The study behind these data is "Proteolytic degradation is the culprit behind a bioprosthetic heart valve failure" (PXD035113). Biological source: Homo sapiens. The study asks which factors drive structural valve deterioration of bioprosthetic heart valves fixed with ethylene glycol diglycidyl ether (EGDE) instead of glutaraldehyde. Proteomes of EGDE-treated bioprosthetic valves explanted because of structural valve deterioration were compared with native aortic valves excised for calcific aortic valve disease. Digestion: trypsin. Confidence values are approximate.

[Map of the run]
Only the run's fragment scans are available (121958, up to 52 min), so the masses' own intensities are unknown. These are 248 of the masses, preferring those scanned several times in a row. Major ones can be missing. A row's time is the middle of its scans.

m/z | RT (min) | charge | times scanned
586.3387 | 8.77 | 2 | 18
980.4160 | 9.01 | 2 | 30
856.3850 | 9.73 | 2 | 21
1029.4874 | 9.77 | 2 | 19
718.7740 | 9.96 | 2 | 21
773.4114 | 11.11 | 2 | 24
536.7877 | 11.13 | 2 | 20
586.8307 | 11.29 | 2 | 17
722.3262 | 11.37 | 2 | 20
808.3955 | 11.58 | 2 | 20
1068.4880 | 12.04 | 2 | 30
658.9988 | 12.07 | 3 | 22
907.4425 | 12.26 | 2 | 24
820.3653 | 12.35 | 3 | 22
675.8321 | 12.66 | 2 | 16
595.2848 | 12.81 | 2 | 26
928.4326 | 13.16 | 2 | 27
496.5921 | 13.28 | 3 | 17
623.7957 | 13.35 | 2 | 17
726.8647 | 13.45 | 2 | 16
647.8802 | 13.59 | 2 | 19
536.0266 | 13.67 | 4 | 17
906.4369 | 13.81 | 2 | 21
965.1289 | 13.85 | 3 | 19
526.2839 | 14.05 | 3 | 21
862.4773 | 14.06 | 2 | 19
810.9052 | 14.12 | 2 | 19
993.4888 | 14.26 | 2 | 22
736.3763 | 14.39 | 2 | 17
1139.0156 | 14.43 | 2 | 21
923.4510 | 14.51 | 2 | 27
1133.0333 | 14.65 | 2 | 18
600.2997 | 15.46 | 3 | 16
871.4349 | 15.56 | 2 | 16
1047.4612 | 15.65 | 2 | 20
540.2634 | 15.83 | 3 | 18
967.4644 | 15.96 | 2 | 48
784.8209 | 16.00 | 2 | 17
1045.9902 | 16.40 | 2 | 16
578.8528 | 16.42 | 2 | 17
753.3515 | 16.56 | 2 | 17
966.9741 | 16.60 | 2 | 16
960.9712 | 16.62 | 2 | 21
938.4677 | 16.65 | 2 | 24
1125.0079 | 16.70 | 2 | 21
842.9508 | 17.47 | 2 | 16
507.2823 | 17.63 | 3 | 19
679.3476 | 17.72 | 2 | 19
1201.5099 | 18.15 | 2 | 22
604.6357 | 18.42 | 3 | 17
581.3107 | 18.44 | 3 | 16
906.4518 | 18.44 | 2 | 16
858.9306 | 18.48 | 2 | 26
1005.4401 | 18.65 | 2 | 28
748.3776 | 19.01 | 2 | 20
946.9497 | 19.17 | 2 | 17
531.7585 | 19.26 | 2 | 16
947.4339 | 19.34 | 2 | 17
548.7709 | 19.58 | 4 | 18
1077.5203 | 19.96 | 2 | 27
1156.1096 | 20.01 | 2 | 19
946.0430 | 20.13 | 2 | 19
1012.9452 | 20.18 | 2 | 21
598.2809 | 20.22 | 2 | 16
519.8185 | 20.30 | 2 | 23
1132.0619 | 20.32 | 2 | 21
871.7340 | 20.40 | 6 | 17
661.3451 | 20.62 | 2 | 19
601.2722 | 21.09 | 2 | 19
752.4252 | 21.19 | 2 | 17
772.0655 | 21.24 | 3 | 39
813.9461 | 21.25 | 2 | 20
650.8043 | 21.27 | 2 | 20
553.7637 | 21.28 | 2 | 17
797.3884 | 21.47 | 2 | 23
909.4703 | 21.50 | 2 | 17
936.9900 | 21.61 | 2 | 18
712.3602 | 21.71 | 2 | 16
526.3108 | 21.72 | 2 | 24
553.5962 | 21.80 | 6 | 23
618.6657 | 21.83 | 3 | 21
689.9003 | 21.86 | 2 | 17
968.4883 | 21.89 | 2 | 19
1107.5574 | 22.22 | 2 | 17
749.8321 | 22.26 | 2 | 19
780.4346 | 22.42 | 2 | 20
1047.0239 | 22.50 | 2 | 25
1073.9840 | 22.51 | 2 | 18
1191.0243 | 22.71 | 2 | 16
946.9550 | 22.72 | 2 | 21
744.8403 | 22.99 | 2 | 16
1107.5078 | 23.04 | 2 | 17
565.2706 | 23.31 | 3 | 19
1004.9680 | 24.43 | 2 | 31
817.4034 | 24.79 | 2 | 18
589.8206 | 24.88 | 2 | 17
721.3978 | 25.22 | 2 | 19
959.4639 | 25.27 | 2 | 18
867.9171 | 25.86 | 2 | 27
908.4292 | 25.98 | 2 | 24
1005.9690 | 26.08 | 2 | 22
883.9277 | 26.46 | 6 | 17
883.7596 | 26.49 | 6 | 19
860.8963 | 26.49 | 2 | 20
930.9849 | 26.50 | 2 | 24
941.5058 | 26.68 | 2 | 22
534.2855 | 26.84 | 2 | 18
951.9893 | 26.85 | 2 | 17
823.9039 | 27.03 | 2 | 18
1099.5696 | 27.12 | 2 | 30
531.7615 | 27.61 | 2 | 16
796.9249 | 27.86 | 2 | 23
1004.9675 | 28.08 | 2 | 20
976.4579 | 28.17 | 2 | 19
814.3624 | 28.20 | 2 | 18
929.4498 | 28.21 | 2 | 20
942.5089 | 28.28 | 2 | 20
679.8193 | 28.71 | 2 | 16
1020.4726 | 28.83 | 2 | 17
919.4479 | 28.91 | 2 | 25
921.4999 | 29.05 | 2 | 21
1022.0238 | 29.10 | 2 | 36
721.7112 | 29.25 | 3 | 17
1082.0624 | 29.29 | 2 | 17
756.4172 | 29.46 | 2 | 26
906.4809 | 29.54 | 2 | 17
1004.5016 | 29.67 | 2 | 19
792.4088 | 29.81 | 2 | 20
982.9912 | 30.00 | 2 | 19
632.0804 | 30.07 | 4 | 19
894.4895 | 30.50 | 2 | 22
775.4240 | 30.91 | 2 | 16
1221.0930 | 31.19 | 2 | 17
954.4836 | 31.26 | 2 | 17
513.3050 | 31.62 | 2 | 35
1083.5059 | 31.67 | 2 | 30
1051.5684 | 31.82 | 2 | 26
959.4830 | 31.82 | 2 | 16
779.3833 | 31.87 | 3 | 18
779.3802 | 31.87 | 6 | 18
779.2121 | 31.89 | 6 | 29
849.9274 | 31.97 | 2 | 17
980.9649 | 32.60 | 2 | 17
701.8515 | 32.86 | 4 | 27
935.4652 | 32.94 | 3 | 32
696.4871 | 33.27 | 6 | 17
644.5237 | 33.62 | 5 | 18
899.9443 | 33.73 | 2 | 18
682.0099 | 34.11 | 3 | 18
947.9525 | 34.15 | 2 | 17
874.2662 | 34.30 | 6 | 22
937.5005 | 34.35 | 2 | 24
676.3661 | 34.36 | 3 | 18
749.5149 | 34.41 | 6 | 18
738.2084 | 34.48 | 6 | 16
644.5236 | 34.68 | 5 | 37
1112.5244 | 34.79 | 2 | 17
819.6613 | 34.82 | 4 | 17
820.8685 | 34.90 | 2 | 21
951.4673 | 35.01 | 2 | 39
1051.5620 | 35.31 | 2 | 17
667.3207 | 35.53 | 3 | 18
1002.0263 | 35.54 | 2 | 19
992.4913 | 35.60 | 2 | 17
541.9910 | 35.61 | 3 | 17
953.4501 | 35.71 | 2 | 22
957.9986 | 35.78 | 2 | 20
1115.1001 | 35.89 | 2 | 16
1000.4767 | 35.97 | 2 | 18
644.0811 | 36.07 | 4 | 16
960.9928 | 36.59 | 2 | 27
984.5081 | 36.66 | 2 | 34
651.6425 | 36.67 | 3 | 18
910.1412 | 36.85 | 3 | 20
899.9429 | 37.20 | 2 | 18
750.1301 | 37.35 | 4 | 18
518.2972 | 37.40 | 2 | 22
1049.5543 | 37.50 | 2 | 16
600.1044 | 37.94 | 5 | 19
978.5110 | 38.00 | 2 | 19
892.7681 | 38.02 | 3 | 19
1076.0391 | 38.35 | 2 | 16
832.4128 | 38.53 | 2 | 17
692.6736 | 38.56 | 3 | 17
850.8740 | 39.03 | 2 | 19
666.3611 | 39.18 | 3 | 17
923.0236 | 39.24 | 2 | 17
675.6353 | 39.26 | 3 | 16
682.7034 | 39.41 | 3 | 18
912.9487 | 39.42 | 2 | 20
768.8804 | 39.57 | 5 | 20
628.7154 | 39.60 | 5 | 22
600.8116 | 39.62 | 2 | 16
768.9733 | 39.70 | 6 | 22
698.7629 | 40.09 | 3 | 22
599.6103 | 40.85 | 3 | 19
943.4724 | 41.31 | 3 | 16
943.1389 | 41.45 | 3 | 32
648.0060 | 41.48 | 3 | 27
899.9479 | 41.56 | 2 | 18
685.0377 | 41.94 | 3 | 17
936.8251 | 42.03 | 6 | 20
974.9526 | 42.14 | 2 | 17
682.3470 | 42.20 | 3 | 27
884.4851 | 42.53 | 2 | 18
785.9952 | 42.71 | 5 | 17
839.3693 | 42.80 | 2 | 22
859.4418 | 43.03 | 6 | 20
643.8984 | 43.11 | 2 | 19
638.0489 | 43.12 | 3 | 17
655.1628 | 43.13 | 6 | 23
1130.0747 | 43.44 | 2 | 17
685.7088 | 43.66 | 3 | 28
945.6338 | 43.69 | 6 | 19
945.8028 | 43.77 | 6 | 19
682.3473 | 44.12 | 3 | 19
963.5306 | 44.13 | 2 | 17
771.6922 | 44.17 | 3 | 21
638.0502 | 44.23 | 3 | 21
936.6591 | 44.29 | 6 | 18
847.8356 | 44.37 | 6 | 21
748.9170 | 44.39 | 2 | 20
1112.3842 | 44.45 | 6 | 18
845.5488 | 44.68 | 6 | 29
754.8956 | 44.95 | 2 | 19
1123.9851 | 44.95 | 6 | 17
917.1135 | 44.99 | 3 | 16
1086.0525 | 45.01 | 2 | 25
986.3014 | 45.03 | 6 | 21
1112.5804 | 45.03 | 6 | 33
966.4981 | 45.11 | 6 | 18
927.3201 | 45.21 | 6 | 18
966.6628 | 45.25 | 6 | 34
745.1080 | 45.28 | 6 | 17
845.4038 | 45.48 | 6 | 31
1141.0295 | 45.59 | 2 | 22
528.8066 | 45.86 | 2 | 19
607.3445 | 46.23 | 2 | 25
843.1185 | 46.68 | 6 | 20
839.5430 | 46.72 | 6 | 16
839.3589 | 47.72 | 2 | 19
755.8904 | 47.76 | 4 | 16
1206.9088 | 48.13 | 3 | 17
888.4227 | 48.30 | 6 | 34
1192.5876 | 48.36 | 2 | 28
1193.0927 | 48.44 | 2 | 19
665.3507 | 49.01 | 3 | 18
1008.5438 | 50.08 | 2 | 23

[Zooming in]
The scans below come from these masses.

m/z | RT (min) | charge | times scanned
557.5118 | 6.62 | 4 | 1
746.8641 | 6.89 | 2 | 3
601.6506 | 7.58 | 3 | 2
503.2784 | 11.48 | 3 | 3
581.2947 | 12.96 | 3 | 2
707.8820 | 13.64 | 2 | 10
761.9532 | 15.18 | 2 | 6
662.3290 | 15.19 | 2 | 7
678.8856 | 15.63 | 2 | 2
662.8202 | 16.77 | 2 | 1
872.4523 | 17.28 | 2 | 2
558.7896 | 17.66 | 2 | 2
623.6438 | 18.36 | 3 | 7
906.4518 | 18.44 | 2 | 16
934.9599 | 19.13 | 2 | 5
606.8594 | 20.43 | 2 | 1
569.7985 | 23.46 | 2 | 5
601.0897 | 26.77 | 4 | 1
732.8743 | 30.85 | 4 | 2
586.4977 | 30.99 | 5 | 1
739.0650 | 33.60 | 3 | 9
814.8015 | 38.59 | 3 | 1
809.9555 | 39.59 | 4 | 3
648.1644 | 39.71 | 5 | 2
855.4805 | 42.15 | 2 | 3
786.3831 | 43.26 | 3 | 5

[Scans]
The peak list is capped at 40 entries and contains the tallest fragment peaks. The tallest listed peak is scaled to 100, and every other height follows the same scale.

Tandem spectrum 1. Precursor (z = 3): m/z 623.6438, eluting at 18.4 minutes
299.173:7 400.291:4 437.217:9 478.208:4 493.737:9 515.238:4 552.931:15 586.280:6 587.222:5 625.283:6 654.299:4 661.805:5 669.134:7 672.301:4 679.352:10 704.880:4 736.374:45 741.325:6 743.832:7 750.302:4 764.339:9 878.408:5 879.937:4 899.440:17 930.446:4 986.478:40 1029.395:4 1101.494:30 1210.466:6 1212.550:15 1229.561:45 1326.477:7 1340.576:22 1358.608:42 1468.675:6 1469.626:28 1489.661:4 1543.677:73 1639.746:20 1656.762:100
First choice: IVLGQEQDSYGGK[Carbamidomethyl]FDR (medium)
Identified fragments:
437.217 → y3 +FDR
679.352 → y5 +GK[Carbamidomethyl]
736.374 → y6 +G
899.440 → y7 +Y
986.478 → y8 +S
493.737 → y8²⁺
1101.494 → y9 +D
1229.561 → y10 +Q
1358.608 → y11 +E
743.832 → y12²⁺ +Q
1543.677 → y13 +G
1656.762 → y14 +L
878.408 → y15²⁺ +V
1212.550 → y10-NH3
1340.576 → y11-H2O
1469.626 → y12-NH3
1639.746 → y14-NH3
299.173 → LGQ internal

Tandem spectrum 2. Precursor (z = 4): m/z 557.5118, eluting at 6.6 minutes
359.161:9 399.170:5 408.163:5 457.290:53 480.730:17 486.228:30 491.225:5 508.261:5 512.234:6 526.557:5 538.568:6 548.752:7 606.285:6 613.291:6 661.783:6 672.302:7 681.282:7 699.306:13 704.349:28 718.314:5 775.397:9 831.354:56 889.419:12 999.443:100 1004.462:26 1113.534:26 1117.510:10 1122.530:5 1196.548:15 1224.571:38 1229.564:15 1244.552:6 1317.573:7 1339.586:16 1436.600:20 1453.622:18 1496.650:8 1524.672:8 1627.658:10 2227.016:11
First choice: RREC[Carbamidomethyl]DNPAPQNGGASC[Carbamidomethyl]PGRK (fairly high)
Identified fragments:
457.290 → y4
704.349 → y6 +SC[Carbamidomethyl]
775.397 → y7 +A
889.419 → y9 +GG
359.161 → b5²⁺
831.354 → b6 +N
999.443 → b8 +PA
548.752 → b9²⁺ +P
1224.571 → b10 +Q
1113.534 → y11-H2O
606.285 → y12-NH3²⁺
699.306 → b5-H2O
491.225 → b8-H2O²⁺
718.314 → b13-NH3²⁺
2227.016 → prec

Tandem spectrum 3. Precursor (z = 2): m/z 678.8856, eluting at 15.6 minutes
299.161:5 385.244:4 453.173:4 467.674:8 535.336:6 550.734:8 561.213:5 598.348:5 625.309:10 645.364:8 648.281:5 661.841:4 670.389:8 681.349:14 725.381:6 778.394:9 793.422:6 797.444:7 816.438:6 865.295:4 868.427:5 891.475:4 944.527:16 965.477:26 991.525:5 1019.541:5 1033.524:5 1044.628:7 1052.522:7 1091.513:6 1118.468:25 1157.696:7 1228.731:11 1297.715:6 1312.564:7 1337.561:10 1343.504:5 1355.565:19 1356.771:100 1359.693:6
First choice: EALVKGNPPIYR (fairly high)
Identified fragments:
645.364 → y5
816.438 → y7 +GN
944.527 → y8 +K
598.348 → b6
1356.771 → prec

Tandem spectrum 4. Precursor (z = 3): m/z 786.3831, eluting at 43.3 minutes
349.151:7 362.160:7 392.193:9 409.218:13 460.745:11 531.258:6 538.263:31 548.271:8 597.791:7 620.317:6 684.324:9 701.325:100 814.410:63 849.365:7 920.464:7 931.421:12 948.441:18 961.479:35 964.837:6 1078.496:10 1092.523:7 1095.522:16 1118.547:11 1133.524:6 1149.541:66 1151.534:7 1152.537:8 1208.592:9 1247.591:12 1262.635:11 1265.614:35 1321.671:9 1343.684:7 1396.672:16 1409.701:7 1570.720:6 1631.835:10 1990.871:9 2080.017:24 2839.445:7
First choice: NYAEAK[Carbamidomethyl]DVFLGMFLYEYAR (low); alternatively NYAEAKD[Carbamidomethyl]VFLGMFLYEYAR (very low); alternatively NYAE[Carbamidomethyl]AKDVFLGMFLYEYAR (very low)
Identified fragments for the first candidate:
409.218 → y3 +YAR
538.263 → y4 +E
701.325 → y5 +Y
814.410 → y6 +L
961.479 → y7 +F
1092.523 → y8 +M
1149.541 → y9 +G
1262.635 → y10 +L
1409.701 → y11 +F
2080.017 → y17
349.151 → b3 +NYA
849.365 → b7
948.441 → b8 +V
1095.522 → b9 +F
1208.592 → b10 +L
1265.614 → b11 +G
1396.672 → b12 +M
392.193 → y3-NH3
931.421 → b8-NH3
1078.496 → b9-NH3
1247.591 → b11-H2O

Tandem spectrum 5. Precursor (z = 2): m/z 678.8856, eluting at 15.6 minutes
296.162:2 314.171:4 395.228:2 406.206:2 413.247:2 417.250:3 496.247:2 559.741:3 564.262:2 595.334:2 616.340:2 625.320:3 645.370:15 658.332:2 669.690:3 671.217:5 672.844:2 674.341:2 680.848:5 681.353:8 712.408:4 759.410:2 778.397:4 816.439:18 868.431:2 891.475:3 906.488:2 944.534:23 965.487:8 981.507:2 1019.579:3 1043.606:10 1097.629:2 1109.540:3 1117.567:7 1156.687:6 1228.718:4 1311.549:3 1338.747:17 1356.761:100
Same precursor as scan 3 and at about the same time. Shared peaks include scan 3's y5, y7 and y8.
First choice: EALVKGNPPIYR (high)
Identified fragments:
645.370 → y5
759.410 → y6 +N
816.439 → y7 +G
944.534 → y8 +K
1043.606 → y9 +V
1156.687 → y10 +L
314.171 → b3 +EAL
413.247 → b4 +V
712.408 → b7 +KGN
906.488 → b9 +PP
1019.579 → b10 +I
296.162 → b3-H2O
395.228 → b4-H2O
1356.761 → prec

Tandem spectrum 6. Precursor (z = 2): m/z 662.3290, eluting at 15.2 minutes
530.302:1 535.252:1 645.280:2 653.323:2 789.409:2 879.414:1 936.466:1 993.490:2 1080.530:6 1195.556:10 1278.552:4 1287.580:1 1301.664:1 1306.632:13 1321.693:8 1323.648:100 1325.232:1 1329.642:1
First choice: KDSGFQMNQLR (high)
Identified fragments:
530.302 → y4
789.409 → y6 +QM
936.466 → y7 +F
993.490 → y8 +G
1080.530 → y9 +S
1195.556 → y10 +D
535.252 → b5
653.323 → prec-H2O²⁺
1323.648 → prec

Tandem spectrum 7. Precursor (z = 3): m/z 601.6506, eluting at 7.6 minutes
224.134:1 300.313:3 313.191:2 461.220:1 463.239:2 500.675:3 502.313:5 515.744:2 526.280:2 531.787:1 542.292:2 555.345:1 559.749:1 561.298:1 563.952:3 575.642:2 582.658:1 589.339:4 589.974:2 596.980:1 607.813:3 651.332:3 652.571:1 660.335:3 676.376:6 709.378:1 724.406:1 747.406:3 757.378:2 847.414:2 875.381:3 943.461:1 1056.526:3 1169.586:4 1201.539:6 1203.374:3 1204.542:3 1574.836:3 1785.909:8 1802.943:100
First choice: LDELRDEGKASSAKQR (fairly high)
Identified fragments:
502.313 → y4
589.339 → y5 +S
676.376 → y6 +S
747.406 → y7 +A
1574.836 → y14
1056.526 → b9
607.813 → b11²⁺ +AS
651.332 → b12²⁺ +S
1802.943 → prec

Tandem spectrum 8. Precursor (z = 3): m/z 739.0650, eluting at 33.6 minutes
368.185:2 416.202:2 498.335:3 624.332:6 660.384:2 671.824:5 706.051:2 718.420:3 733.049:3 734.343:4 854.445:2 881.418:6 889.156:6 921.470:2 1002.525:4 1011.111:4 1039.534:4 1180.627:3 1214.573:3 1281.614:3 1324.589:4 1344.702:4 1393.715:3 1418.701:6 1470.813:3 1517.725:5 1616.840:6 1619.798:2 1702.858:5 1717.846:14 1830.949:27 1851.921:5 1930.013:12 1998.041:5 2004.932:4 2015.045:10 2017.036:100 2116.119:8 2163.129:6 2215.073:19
First choice: VVSVLTVVHQDWLN[Deamidated]GKEYK (medium)
Identified fragments:
624.332 → y5
1281.614 → y10
1517.725 → y12 +VH
1717.846 → y14 +TV
1830.949 → y15 +L
1930.013 → y16 +V
2017.036 → y17 +S
2116.119 → y18 +V
498.335 → b5
733.049 → prec-H2O³⁺

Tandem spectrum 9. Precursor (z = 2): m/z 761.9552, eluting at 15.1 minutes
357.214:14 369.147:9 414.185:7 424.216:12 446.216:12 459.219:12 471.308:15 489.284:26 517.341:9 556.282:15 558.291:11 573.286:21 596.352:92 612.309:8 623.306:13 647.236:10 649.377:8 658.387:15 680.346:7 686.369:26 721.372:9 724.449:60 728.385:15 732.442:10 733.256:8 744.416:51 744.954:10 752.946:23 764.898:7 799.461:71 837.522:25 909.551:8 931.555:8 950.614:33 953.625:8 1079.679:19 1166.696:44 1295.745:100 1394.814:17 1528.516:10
First choice: KVESELIKPINPR (high)
Identified fragments:
596.352 → y5
724.449 → y6 +K
837.522 → y7 +I
950.614 → y8 +L
1166.696 → y10 +SE
1295.745 → y11 +E
1394.814 → y12 +V
357.214 → b3 +KVE
573.286 → b5 +SE
686.369 → b6 +L
799.461 → b7 +I
909.551 → b8-H2O
752.946 → prec-H2O²⁺

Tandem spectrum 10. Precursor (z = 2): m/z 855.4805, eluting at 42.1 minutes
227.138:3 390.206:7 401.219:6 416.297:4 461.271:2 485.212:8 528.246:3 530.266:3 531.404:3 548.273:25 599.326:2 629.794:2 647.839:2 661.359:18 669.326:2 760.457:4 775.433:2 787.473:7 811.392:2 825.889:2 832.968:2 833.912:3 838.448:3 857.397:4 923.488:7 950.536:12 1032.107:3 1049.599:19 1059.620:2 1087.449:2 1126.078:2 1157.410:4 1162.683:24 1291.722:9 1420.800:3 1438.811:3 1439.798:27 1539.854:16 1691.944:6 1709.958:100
First choice: [Carbamidomethyl]-ITFELVYEELLKR (fairly high)
Identified fragments:
416.297 → y3 +LKR
787.473 → y6 +EEL
950.536 → y7 +Y
1049.599 → y8 +V
1162.683 → y9 +L
1291.722 → y10 +E
1438.811 → y11 +F
1539.854 → y12 +T
548.273 → b4
661.359 → b5 +L
923.488 → b7 +VY
1420.800 → y11-H2O
401.219 → b3-H2O
530.266 → b4-H2O
1709.958 → prec
390.206 → FEL internal

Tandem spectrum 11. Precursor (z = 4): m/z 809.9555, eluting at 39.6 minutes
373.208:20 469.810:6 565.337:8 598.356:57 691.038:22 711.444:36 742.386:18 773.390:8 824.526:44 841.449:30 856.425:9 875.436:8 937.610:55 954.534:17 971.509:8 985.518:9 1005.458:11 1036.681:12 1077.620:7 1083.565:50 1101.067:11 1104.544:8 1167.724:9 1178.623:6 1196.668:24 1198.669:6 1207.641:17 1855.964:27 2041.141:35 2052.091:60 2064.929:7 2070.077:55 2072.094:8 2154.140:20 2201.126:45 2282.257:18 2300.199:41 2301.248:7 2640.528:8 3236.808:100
First choice: RVAEGTQVLELPFKGDDITMVLILPKPEK (fairly high)
Identified fragments:
373.208 → y3 +PEK
598.356 → y5 +PK
711.444 → y6 +L
824.526 → y7 +I
937.610 → y8 +L
1036.681 → y9 +V
1167.724 → y10 +M
2041.141 → y18
1077.620 → y19²⁺ +L
1198.669 → y21²⁺ +LE
742.386 → b7
841.449 → b8 +V
954.534 → b9 +L
1083.565 → b10 +E
1196.668 → b11 +L
1855.964 → b17
2070.077 → b19 +IT
2201.126 → b20 +M
1101.067 → b20²⁺
2300.199 → b21 +V
2052.091 → b19-H2O
3236.808 → prec

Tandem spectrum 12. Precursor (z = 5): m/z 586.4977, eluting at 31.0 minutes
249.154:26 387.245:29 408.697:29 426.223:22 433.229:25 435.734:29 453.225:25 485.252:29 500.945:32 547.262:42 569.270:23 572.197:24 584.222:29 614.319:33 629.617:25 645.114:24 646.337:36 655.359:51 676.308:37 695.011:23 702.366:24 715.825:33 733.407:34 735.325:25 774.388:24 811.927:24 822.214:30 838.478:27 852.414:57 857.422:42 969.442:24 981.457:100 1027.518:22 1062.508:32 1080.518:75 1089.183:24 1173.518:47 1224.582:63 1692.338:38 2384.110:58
First choice: KPDVSHGEMVSGFGPIYNYKDTIVFK (low)
Identified fragments:
500.945 → y12³⁺
981.457 → b9
1080.518 → b10 +V
1224.582 → b12 +SG
646.337 → b6-H2O
1062.508 → b10-H2O
569.270 → YNYK internal

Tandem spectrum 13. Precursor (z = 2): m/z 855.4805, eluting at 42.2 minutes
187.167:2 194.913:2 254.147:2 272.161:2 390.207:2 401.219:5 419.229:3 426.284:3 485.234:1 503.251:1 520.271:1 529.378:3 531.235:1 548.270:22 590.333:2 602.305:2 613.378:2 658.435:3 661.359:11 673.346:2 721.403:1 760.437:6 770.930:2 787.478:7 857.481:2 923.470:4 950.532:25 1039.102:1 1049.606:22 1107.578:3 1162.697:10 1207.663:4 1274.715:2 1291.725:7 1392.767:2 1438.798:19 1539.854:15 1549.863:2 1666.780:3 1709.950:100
Same precursor as scan 10 and at about the same time. Recurring here: scan 10's b7, y6, y7, y8, y9, y10, y11 and y12.
First choice: [Carbamidomethyl]-ITFELVYEELLKR (fairly high)
Identified fragments:
529.378 → y4
658.435 → y5 +E
787.478 → y6 +E
950.532 → y7 +Y
1049.606 → y8 +V
1162.697 → y9 +L
1291.725 → y10 +E
1438.798 → y11 +F
1539.854 → y12 +T
272.161 → b2 +[Carbamidomethyl]-IT
419.229 → b3 +F
548.270 → b4 +E
661.359 → b5 +L
760.437 → b6 +V
923.470 → b7 +Y
1274.715 → y10-NH3
254.147 → b2-H2O
401.219 → b3-H2O
1709.950 → prec

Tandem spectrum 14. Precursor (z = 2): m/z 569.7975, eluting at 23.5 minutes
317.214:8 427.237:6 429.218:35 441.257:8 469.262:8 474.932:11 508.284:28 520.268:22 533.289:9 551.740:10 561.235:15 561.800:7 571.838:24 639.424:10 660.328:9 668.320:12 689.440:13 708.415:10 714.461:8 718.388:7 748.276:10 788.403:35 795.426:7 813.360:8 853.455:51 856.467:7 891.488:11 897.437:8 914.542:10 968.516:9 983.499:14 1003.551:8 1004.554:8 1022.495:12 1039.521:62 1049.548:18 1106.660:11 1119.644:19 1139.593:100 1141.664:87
First choice: unidentified

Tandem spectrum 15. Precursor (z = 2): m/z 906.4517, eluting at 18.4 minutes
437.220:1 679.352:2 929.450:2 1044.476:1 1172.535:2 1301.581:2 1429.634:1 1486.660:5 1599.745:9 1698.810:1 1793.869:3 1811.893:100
First choice: IVLGQEQDSYGGKFDR (high)
Identified fragments:
437.220 → y3 +FDR
679.352 → y6 +GGK
929.450 → y8 +SY
1044.476 → y9 +D
1172.535 → y10 +Q
1301.581 → y11 +E
1429.634 → y12 +Q
1486.660 → y13 +G
1599.745 → y14 +L
1698.810 → y15 +V
1811.893 → prec

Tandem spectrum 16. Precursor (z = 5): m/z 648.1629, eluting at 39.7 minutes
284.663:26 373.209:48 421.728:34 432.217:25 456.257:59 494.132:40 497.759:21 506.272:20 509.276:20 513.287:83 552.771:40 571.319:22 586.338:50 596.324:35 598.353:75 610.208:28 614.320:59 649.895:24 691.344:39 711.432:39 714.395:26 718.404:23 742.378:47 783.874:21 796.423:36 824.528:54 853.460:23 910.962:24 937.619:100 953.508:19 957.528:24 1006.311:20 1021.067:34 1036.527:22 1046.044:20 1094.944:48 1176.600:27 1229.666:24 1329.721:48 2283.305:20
The same neutral mass as scan 11, at another charge and at about the same time. Recurring here: scan 11's b7, y3, y5, y6, y7 and y8.
First choice: RVAEGTQVLELPFKGDDITMVLILPKPEK (fairly high)
Identified fragments:
373.209 → y3 +PEK
598.353 → y5 +PK
711.432 → y6 +L
824.528 → y7 +I
937.619 → y8 +L
1021.067 → y18²⁺
2283.305 → y20 +EL
456.257 → b4
513.287 → b5 +G
614.320 → b6 +T
742.378 → b7 +Q
596.324 → b6-H2O
714.395 → a7

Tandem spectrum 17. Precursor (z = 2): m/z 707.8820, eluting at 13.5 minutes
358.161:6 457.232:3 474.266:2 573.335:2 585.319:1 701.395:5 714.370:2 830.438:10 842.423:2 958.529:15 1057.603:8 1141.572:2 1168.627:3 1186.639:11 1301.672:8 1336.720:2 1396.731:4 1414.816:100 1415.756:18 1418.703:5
First choice: LDEVKEQVAEVR (high)
Identified fragments:
474.266 → y4
573.335 → y5 +V
701.395 → y6 +Q
830.438 → y7 +E
958.529 → y8 +K
1057.603 → y9 +V
1186.639 → y10 +E
1301.672 → y11 +D
358.161 → b3 +LDE
457.232 → b4 +V
585.319 → b5 +K
714.370 → b6 +E
842.423 → b7 +Q
1141.572 → b10 +VAE
1168.627 → y10-H2O

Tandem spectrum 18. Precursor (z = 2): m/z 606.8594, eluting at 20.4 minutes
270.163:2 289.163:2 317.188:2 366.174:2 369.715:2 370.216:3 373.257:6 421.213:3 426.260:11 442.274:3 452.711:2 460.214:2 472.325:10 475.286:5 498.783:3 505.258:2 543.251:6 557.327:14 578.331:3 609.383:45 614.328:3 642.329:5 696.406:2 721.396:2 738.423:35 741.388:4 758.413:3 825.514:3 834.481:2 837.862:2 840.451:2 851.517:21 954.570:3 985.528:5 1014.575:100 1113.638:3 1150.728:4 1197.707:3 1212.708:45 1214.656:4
First choice: VVYLEHVVVR (high)
Identified fragments:
373.257 → y3 +VVR
472.325 → y4 +V
609.383 → y5 +H
738.423 → y6 +E
369.715 → y6²⁺
851.517 → y7 +L
426.260 → y7²⁺
1014.575 → y8 +Y
1113.638 → y9 +V
557.327 → y9²⁺
475.286 → b4
741.388 → b6 +EH
840.451 → b7 +V
721.396 → y6-NH3
834.481 → y7-NH3
498.783 → y8-H2O²⁺
1212.708 → prec
366.174 → EHV internal

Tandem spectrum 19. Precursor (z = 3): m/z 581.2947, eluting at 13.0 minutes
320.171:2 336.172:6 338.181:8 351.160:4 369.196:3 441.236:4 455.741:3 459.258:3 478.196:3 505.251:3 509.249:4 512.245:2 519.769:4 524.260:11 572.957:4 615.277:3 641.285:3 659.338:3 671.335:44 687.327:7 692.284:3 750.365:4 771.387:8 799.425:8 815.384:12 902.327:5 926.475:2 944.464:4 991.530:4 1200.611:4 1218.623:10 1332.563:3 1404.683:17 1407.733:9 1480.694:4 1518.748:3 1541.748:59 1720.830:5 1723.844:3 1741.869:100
First choice: SLHWYQQKPDQSPK (high)
Identified fragments:
459.258 → y4
671.335 → y6 +PD
336.172 → y6²⁺
799.425 → y7 +K
1218.623 → y10 +YQQ
1404.683 → y11 +W
1541.748 → y12 +H
771.387 → y12²⁺
338.181 → b3 +SLH
524.260 → b4 +W
687.327 → b5 +Y
815.384 → b6 +Q
455.741 → y8-NH3²⁺
519.769 → y9-NH3²⁺
1200.611 → y10-H2O
320.171 → b3-H2O
1480.694 → b12-H2O
1741.869 → prec

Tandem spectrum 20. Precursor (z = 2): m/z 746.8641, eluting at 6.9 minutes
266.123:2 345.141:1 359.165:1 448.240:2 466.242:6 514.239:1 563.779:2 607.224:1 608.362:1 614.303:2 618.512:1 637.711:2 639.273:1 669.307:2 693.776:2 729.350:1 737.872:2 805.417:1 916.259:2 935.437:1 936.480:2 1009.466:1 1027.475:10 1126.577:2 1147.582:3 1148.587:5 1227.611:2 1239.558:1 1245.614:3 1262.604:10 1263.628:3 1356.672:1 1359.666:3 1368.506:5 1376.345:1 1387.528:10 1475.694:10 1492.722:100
First choice: HQTVPQNTGGKNPD (medium)
Identified fragments:
345.141 → y3 +NPD
1027.475 → y10
514.239 → y10²⁺
563.779 → y11²⁺ +V
1227.611 → y12 +T
614.303 → y12²⁺
266.123 → b2 +HQ
466.242 → b4 +TV
1148.587 → b11
1262.604 → b12 +N
1359.666 → b13 +P
1009.466 → y10-H2O
1245.614 → b12-NH3
1492.722 → prec

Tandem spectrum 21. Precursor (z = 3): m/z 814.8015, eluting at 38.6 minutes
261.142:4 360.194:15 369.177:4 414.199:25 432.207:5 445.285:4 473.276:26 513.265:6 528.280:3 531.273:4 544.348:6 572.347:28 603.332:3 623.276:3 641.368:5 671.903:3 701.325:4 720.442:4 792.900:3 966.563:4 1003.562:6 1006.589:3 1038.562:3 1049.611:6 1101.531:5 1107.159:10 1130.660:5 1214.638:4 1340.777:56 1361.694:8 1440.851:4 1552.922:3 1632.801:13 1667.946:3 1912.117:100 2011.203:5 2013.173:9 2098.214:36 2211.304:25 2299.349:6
First choice: [Carbamidomethyl]-SSLSVPYVIVPLKTGLQEVEVK (very low)
Identified fragments:
603.332 → y5
1130.660 → y10
1340.777 → y12 +PL
1552.922 → y14 +IV
1912.117 → y17 +PYV
2011.203 → y18 +V
2098.214 → y19 +S
1049.611 → y19²⁺
2211.304 → y20 +L
432.207 → b4
531.273 → b5 +V
1003.562 → b9
1440.851 → b13
414.199 → b4-H2O
513.265 → b5-H2O
360.194 → VPY internal
473.276 → PYVI internal
572.347 → PYVIV internal

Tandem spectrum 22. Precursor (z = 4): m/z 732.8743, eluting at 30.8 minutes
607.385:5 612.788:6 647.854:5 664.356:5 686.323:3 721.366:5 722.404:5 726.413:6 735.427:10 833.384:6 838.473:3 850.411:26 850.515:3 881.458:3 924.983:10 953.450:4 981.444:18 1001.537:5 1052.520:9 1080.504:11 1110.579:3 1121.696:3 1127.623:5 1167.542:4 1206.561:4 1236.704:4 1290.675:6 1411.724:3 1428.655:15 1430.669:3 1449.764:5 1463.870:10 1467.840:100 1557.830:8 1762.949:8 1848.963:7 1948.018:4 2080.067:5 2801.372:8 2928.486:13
First choice: KPDVSHGEMVSGFGPIYNYKDTIVFK (high)
Identified fragments:
607.385 → y5
722.404 → y6 +D
850.515 → y7 +K
1127.623 → y9 +NY
1290.675 → y10 +Y
1557.830 → y13 +GPI
881.458 → y15²⁺ +GF
1848.963 → y16 +S
924.983 → y16²⁺
1948.018 → y17 +V
721.366 → b7
850.411 → b8 +E
981.444 → b9 +M
1080.504 → b10 +V
1167.542 → b11 +S
612.788 → b12²⁺ +G
686.323 → b13²⁺ +F
1428.655 → b14 +G
1110.579 → y9-NH3
833.384 → b8-NH3
1206.561 → b12-H2O
953.450 → a9
1052.520 → a10

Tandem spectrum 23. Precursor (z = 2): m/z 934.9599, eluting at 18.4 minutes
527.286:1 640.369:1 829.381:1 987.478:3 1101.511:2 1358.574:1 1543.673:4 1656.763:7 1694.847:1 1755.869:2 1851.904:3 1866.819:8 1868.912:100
First choice: IVLGQEQDSYGGK[Carbamidomethyl]FDR (very low); alternatively IVLGQEQD[Carbamidomethyl]SYGGKFDR (very low); alternatively IVLGQEQDSYGGKFD[Carbamidomethyl]R (very low)
Identified fragments for the first candidate:
1101.511 → y9
1358.574 → y11 +EQ
1543.673 → y13 +GQ
1656.763 → y14 +L
640.369 → b6
1868.912 → prec

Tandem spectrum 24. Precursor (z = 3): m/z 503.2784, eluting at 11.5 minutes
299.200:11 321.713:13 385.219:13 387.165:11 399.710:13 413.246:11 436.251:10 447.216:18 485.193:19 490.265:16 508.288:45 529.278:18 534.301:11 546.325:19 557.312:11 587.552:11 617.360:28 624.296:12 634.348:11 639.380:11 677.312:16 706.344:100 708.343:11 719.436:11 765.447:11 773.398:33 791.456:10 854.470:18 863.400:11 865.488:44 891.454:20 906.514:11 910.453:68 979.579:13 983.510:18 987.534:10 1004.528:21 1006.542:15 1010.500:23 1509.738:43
First choice: HHGPTITAK[Carbamidomethyl]LYGR (low)
Identified fragments:
508.288 → y4
865.488 → y7 +TAK[Carbamidomethyl]
617.360 → y11²⁺
557.312 → b10²⁺
983.510 → b9-NH3

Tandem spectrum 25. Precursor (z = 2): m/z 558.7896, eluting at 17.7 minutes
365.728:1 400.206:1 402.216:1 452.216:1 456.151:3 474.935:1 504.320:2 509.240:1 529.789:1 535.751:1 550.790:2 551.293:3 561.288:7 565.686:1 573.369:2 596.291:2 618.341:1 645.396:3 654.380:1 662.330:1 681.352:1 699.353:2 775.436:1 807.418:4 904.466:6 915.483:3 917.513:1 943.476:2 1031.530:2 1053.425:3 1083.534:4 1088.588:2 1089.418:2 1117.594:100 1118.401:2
First choice: S[Dehydrated]ASNMAIVDVK (very low); alternatively SAS[Dehydrated]NMAIVDVK (very low)
Identified fragments for the first candidate:
573.369 → y5
775.436 → y7 +MA
456.151 → b5-NH3

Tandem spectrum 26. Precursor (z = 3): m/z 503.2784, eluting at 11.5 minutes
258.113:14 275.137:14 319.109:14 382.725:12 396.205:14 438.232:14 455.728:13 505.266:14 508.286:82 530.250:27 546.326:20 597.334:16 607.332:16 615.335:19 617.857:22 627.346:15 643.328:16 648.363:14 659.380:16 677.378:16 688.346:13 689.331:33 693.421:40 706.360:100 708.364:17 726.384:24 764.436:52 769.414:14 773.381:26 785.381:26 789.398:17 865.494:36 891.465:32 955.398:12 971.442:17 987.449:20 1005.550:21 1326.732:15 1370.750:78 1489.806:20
First choice: HHGPTITAK[Carbamidomethyl]LYGR (low)
Identified fragments:
508.286 → y4
764.436 → y6 +AK[Carbamidomethyl]
382.725 → y6²⁺
865.494 → y7 +T
1370.750 → y12
530.250 → b5
643.328 → b6 +I
677.378 → y12-NH3²⁺
615.335 → a6

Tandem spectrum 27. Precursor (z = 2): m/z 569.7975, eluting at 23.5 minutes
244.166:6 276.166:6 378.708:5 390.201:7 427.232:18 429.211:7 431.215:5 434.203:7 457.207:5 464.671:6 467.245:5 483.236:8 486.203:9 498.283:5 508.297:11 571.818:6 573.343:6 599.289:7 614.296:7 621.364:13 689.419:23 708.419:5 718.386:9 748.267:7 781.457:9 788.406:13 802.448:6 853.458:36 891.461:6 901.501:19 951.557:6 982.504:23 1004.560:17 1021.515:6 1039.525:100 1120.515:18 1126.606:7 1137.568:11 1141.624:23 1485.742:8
First choice: VGEYS[Dehydrated]LYIGR (medium)
Identified fragments:
508.297 → y4
621.364 → y5 +L
853.458 → y7 +YS[Dehydrated]
427.232 → y7²⁺
982.504 → y8 +E
1039.525 → y9 +G
483.236 → y8-NH3²⁺
1021.515 → y9-H2O

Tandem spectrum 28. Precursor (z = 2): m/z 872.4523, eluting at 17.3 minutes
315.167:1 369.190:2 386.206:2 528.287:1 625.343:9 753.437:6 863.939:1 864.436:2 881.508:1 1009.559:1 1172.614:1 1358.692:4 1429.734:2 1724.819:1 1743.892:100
First choice: SNLAWYQQKPGQAPR (high)
Identified fragments:
528.287 → y5
625.343 → y6 +P
753.437 → y7 +K
881.508 → y8 +Q
1009.559 → y9 +Q
1172.614 → y10 +Y
1358.692 → y11 +W
1429.734 → y12 +A
315.167 → b3 +SNL
386.206 → b4 +A
863.939 → prec-NH3²⁺
1743.892 → prec
864.436 → prec-NH3²⁺ iso1

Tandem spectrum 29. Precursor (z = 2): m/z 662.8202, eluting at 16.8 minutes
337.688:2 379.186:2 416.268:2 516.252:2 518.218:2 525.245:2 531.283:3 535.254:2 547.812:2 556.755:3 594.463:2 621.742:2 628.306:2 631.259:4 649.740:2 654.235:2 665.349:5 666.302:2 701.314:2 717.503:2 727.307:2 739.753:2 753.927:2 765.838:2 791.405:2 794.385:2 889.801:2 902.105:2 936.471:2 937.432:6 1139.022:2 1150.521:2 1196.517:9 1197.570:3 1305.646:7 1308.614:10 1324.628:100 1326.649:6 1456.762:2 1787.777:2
First choice: KDSGFQMN[Deamidated]QLR (low); alternatively KDSGFQMNQ[Deamidated]LR (very low)
Identified fragments for the first candidate:
416.268 → y3 +QLR
531.283 → y4 +N[Deamidated]
1196.517 → y10
535.254 → b5
1150.521 → b10
518.218 → b5-NH3
1324.628 → prec

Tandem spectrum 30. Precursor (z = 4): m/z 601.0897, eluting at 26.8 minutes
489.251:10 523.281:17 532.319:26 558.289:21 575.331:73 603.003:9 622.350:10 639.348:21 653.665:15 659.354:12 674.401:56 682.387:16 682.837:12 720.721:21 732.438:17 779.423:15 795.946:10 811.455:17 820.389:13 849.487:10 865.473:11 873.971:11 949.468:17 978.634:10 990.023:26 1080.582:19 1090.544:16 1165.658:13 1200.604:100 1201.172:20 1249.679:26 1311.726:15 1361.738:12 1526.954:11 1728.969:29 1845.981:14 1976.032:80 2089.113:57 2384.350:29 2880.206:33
First choice: KIALETERPPQVEVHVWTIR (fairly high)
Identified fragments:
575.331 → y4
674.401 → y5 +V
811.455 → y6 +H
682.387 → y11²⁺
1976.032 → y16
659.354 → y16³⁺
2089.113 → y17 +L
1080.582 → y18²⁺ +A
720.721 → y18³⁺
795.946 → b14²⁺
1249.679 → y10-NH3
1201.172 → prec²⁺

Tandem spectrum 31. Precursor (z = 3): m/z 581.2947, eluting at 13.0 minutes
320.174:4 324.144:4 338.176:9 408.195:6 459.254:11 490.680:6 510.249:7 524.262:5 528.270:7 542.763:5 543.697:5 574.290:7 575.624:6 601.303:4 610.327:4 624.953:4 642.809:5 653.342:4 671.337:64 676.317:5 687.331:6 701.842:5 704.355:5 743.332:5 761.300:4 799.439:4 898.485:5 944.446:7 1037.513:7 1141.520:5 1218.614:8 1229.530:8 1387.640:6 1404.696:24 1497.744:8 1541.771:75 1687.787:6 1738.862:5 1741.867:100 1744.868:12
The same precursor as scan 19 and at about the same time. Recurring here: scan 19's b4, b5, y4, y6, y7, y10, y11 and y12.
First choice: SLHWYQQKPDQSPK (high)
Identified fragments:
459.254 → y4
574.290 → y5 +D
671.337 → y6 +P
799.439 → y7 +K
528.270 → y9²⁺ +QQ
1218.614 → y10 +Y
1404.696 → y11 +W
1541.771 → y12 +H
338.176 → b3 +SLH
524.262 → b4 +W
687.331 → b5 +Y
408.195 → b6²⁺ +Q
601.303 → y10-NH3²⁺
1387.640 → y11-NH3
320.174 → b3-H2O
575.624 → prec-NH3³⁺
1741.867 → prec
324.144 → HW internal

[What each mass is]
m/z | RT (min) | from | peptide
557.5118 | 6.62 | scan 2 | RREC[Carbamidomethyl]DNPAPQNGGASC[Carbamidomethyl]PGRK
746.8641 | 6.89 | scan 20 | HQTVPQNTGGKNPD (uncertain)
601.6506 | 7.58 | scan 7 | LDELRDEGKASSAKQR
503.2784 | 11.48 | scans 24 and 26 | HHGPTITAK[Carbamidomethyl]LYGR (only a guess)
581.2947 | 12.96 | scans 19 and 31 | SLHWYQQKPDQSPK
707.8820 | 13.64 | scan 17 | LDEVKEQVAEVR
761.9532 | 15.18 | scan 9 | KVESELIKPINPR
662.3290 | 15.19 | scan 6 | KDSGFQMNQLR
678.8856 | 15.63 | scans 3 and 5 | EALVKGNPPIYR
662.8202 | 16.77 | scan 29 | KDSGFQMN[Deamidated]QLR (only a guess)
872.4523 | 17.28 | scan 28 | SNLAWYQQKPGQAPR
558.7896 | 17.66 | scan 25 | S[Dehydrated]ASNMAIVDVK (only a guess)
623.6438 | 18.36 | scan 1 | IVLGQEQDSYGGK[Carbamidomethyl]FDR (uncertain)
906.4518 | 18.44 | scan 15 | IVLGQEQDSYGGKFDR
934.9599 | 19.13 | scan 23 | IVLGQEQDSYGGK[Carbamidomethyl]FDR (only a guess)
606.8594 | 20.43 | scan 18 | VVYLEHVVVR
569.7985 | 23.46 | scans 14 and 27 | VGEYS[Dehydrated]LYIGR (uncertain)
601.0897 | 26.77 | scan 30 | KIALETERPPQVEVHVWTIR
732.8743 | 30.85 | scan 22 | KPDVSHGEMVSGFGPIYNYKDTIVFK
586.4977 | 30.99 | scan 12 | KPDVSHGEMVSGFGPIYNYKDTIVFK (uncertain)
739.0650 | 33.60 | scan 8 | VVSVLTVVHQDWLN[Deamidated]GKEYK (uncertain)
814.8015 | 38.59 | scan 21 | [Carbamidomethyl]-SSLSVPYVIVPLKTGLQEVEVK (only a guess)
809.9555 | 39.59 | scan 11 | RVAEGTQVLELPFKGDDITMVLILPKPEK
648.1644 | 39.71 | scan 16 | RVAEGTQVLELPFKGDDITMVLILPKPEK
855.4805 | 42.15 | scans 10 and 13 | [Carbamidomethyl]-ITFELVYEELLKR
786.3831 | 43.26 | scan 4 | NYAEAK[Carbamidomethyl]DVFLGMFLYEYAR (only a guess)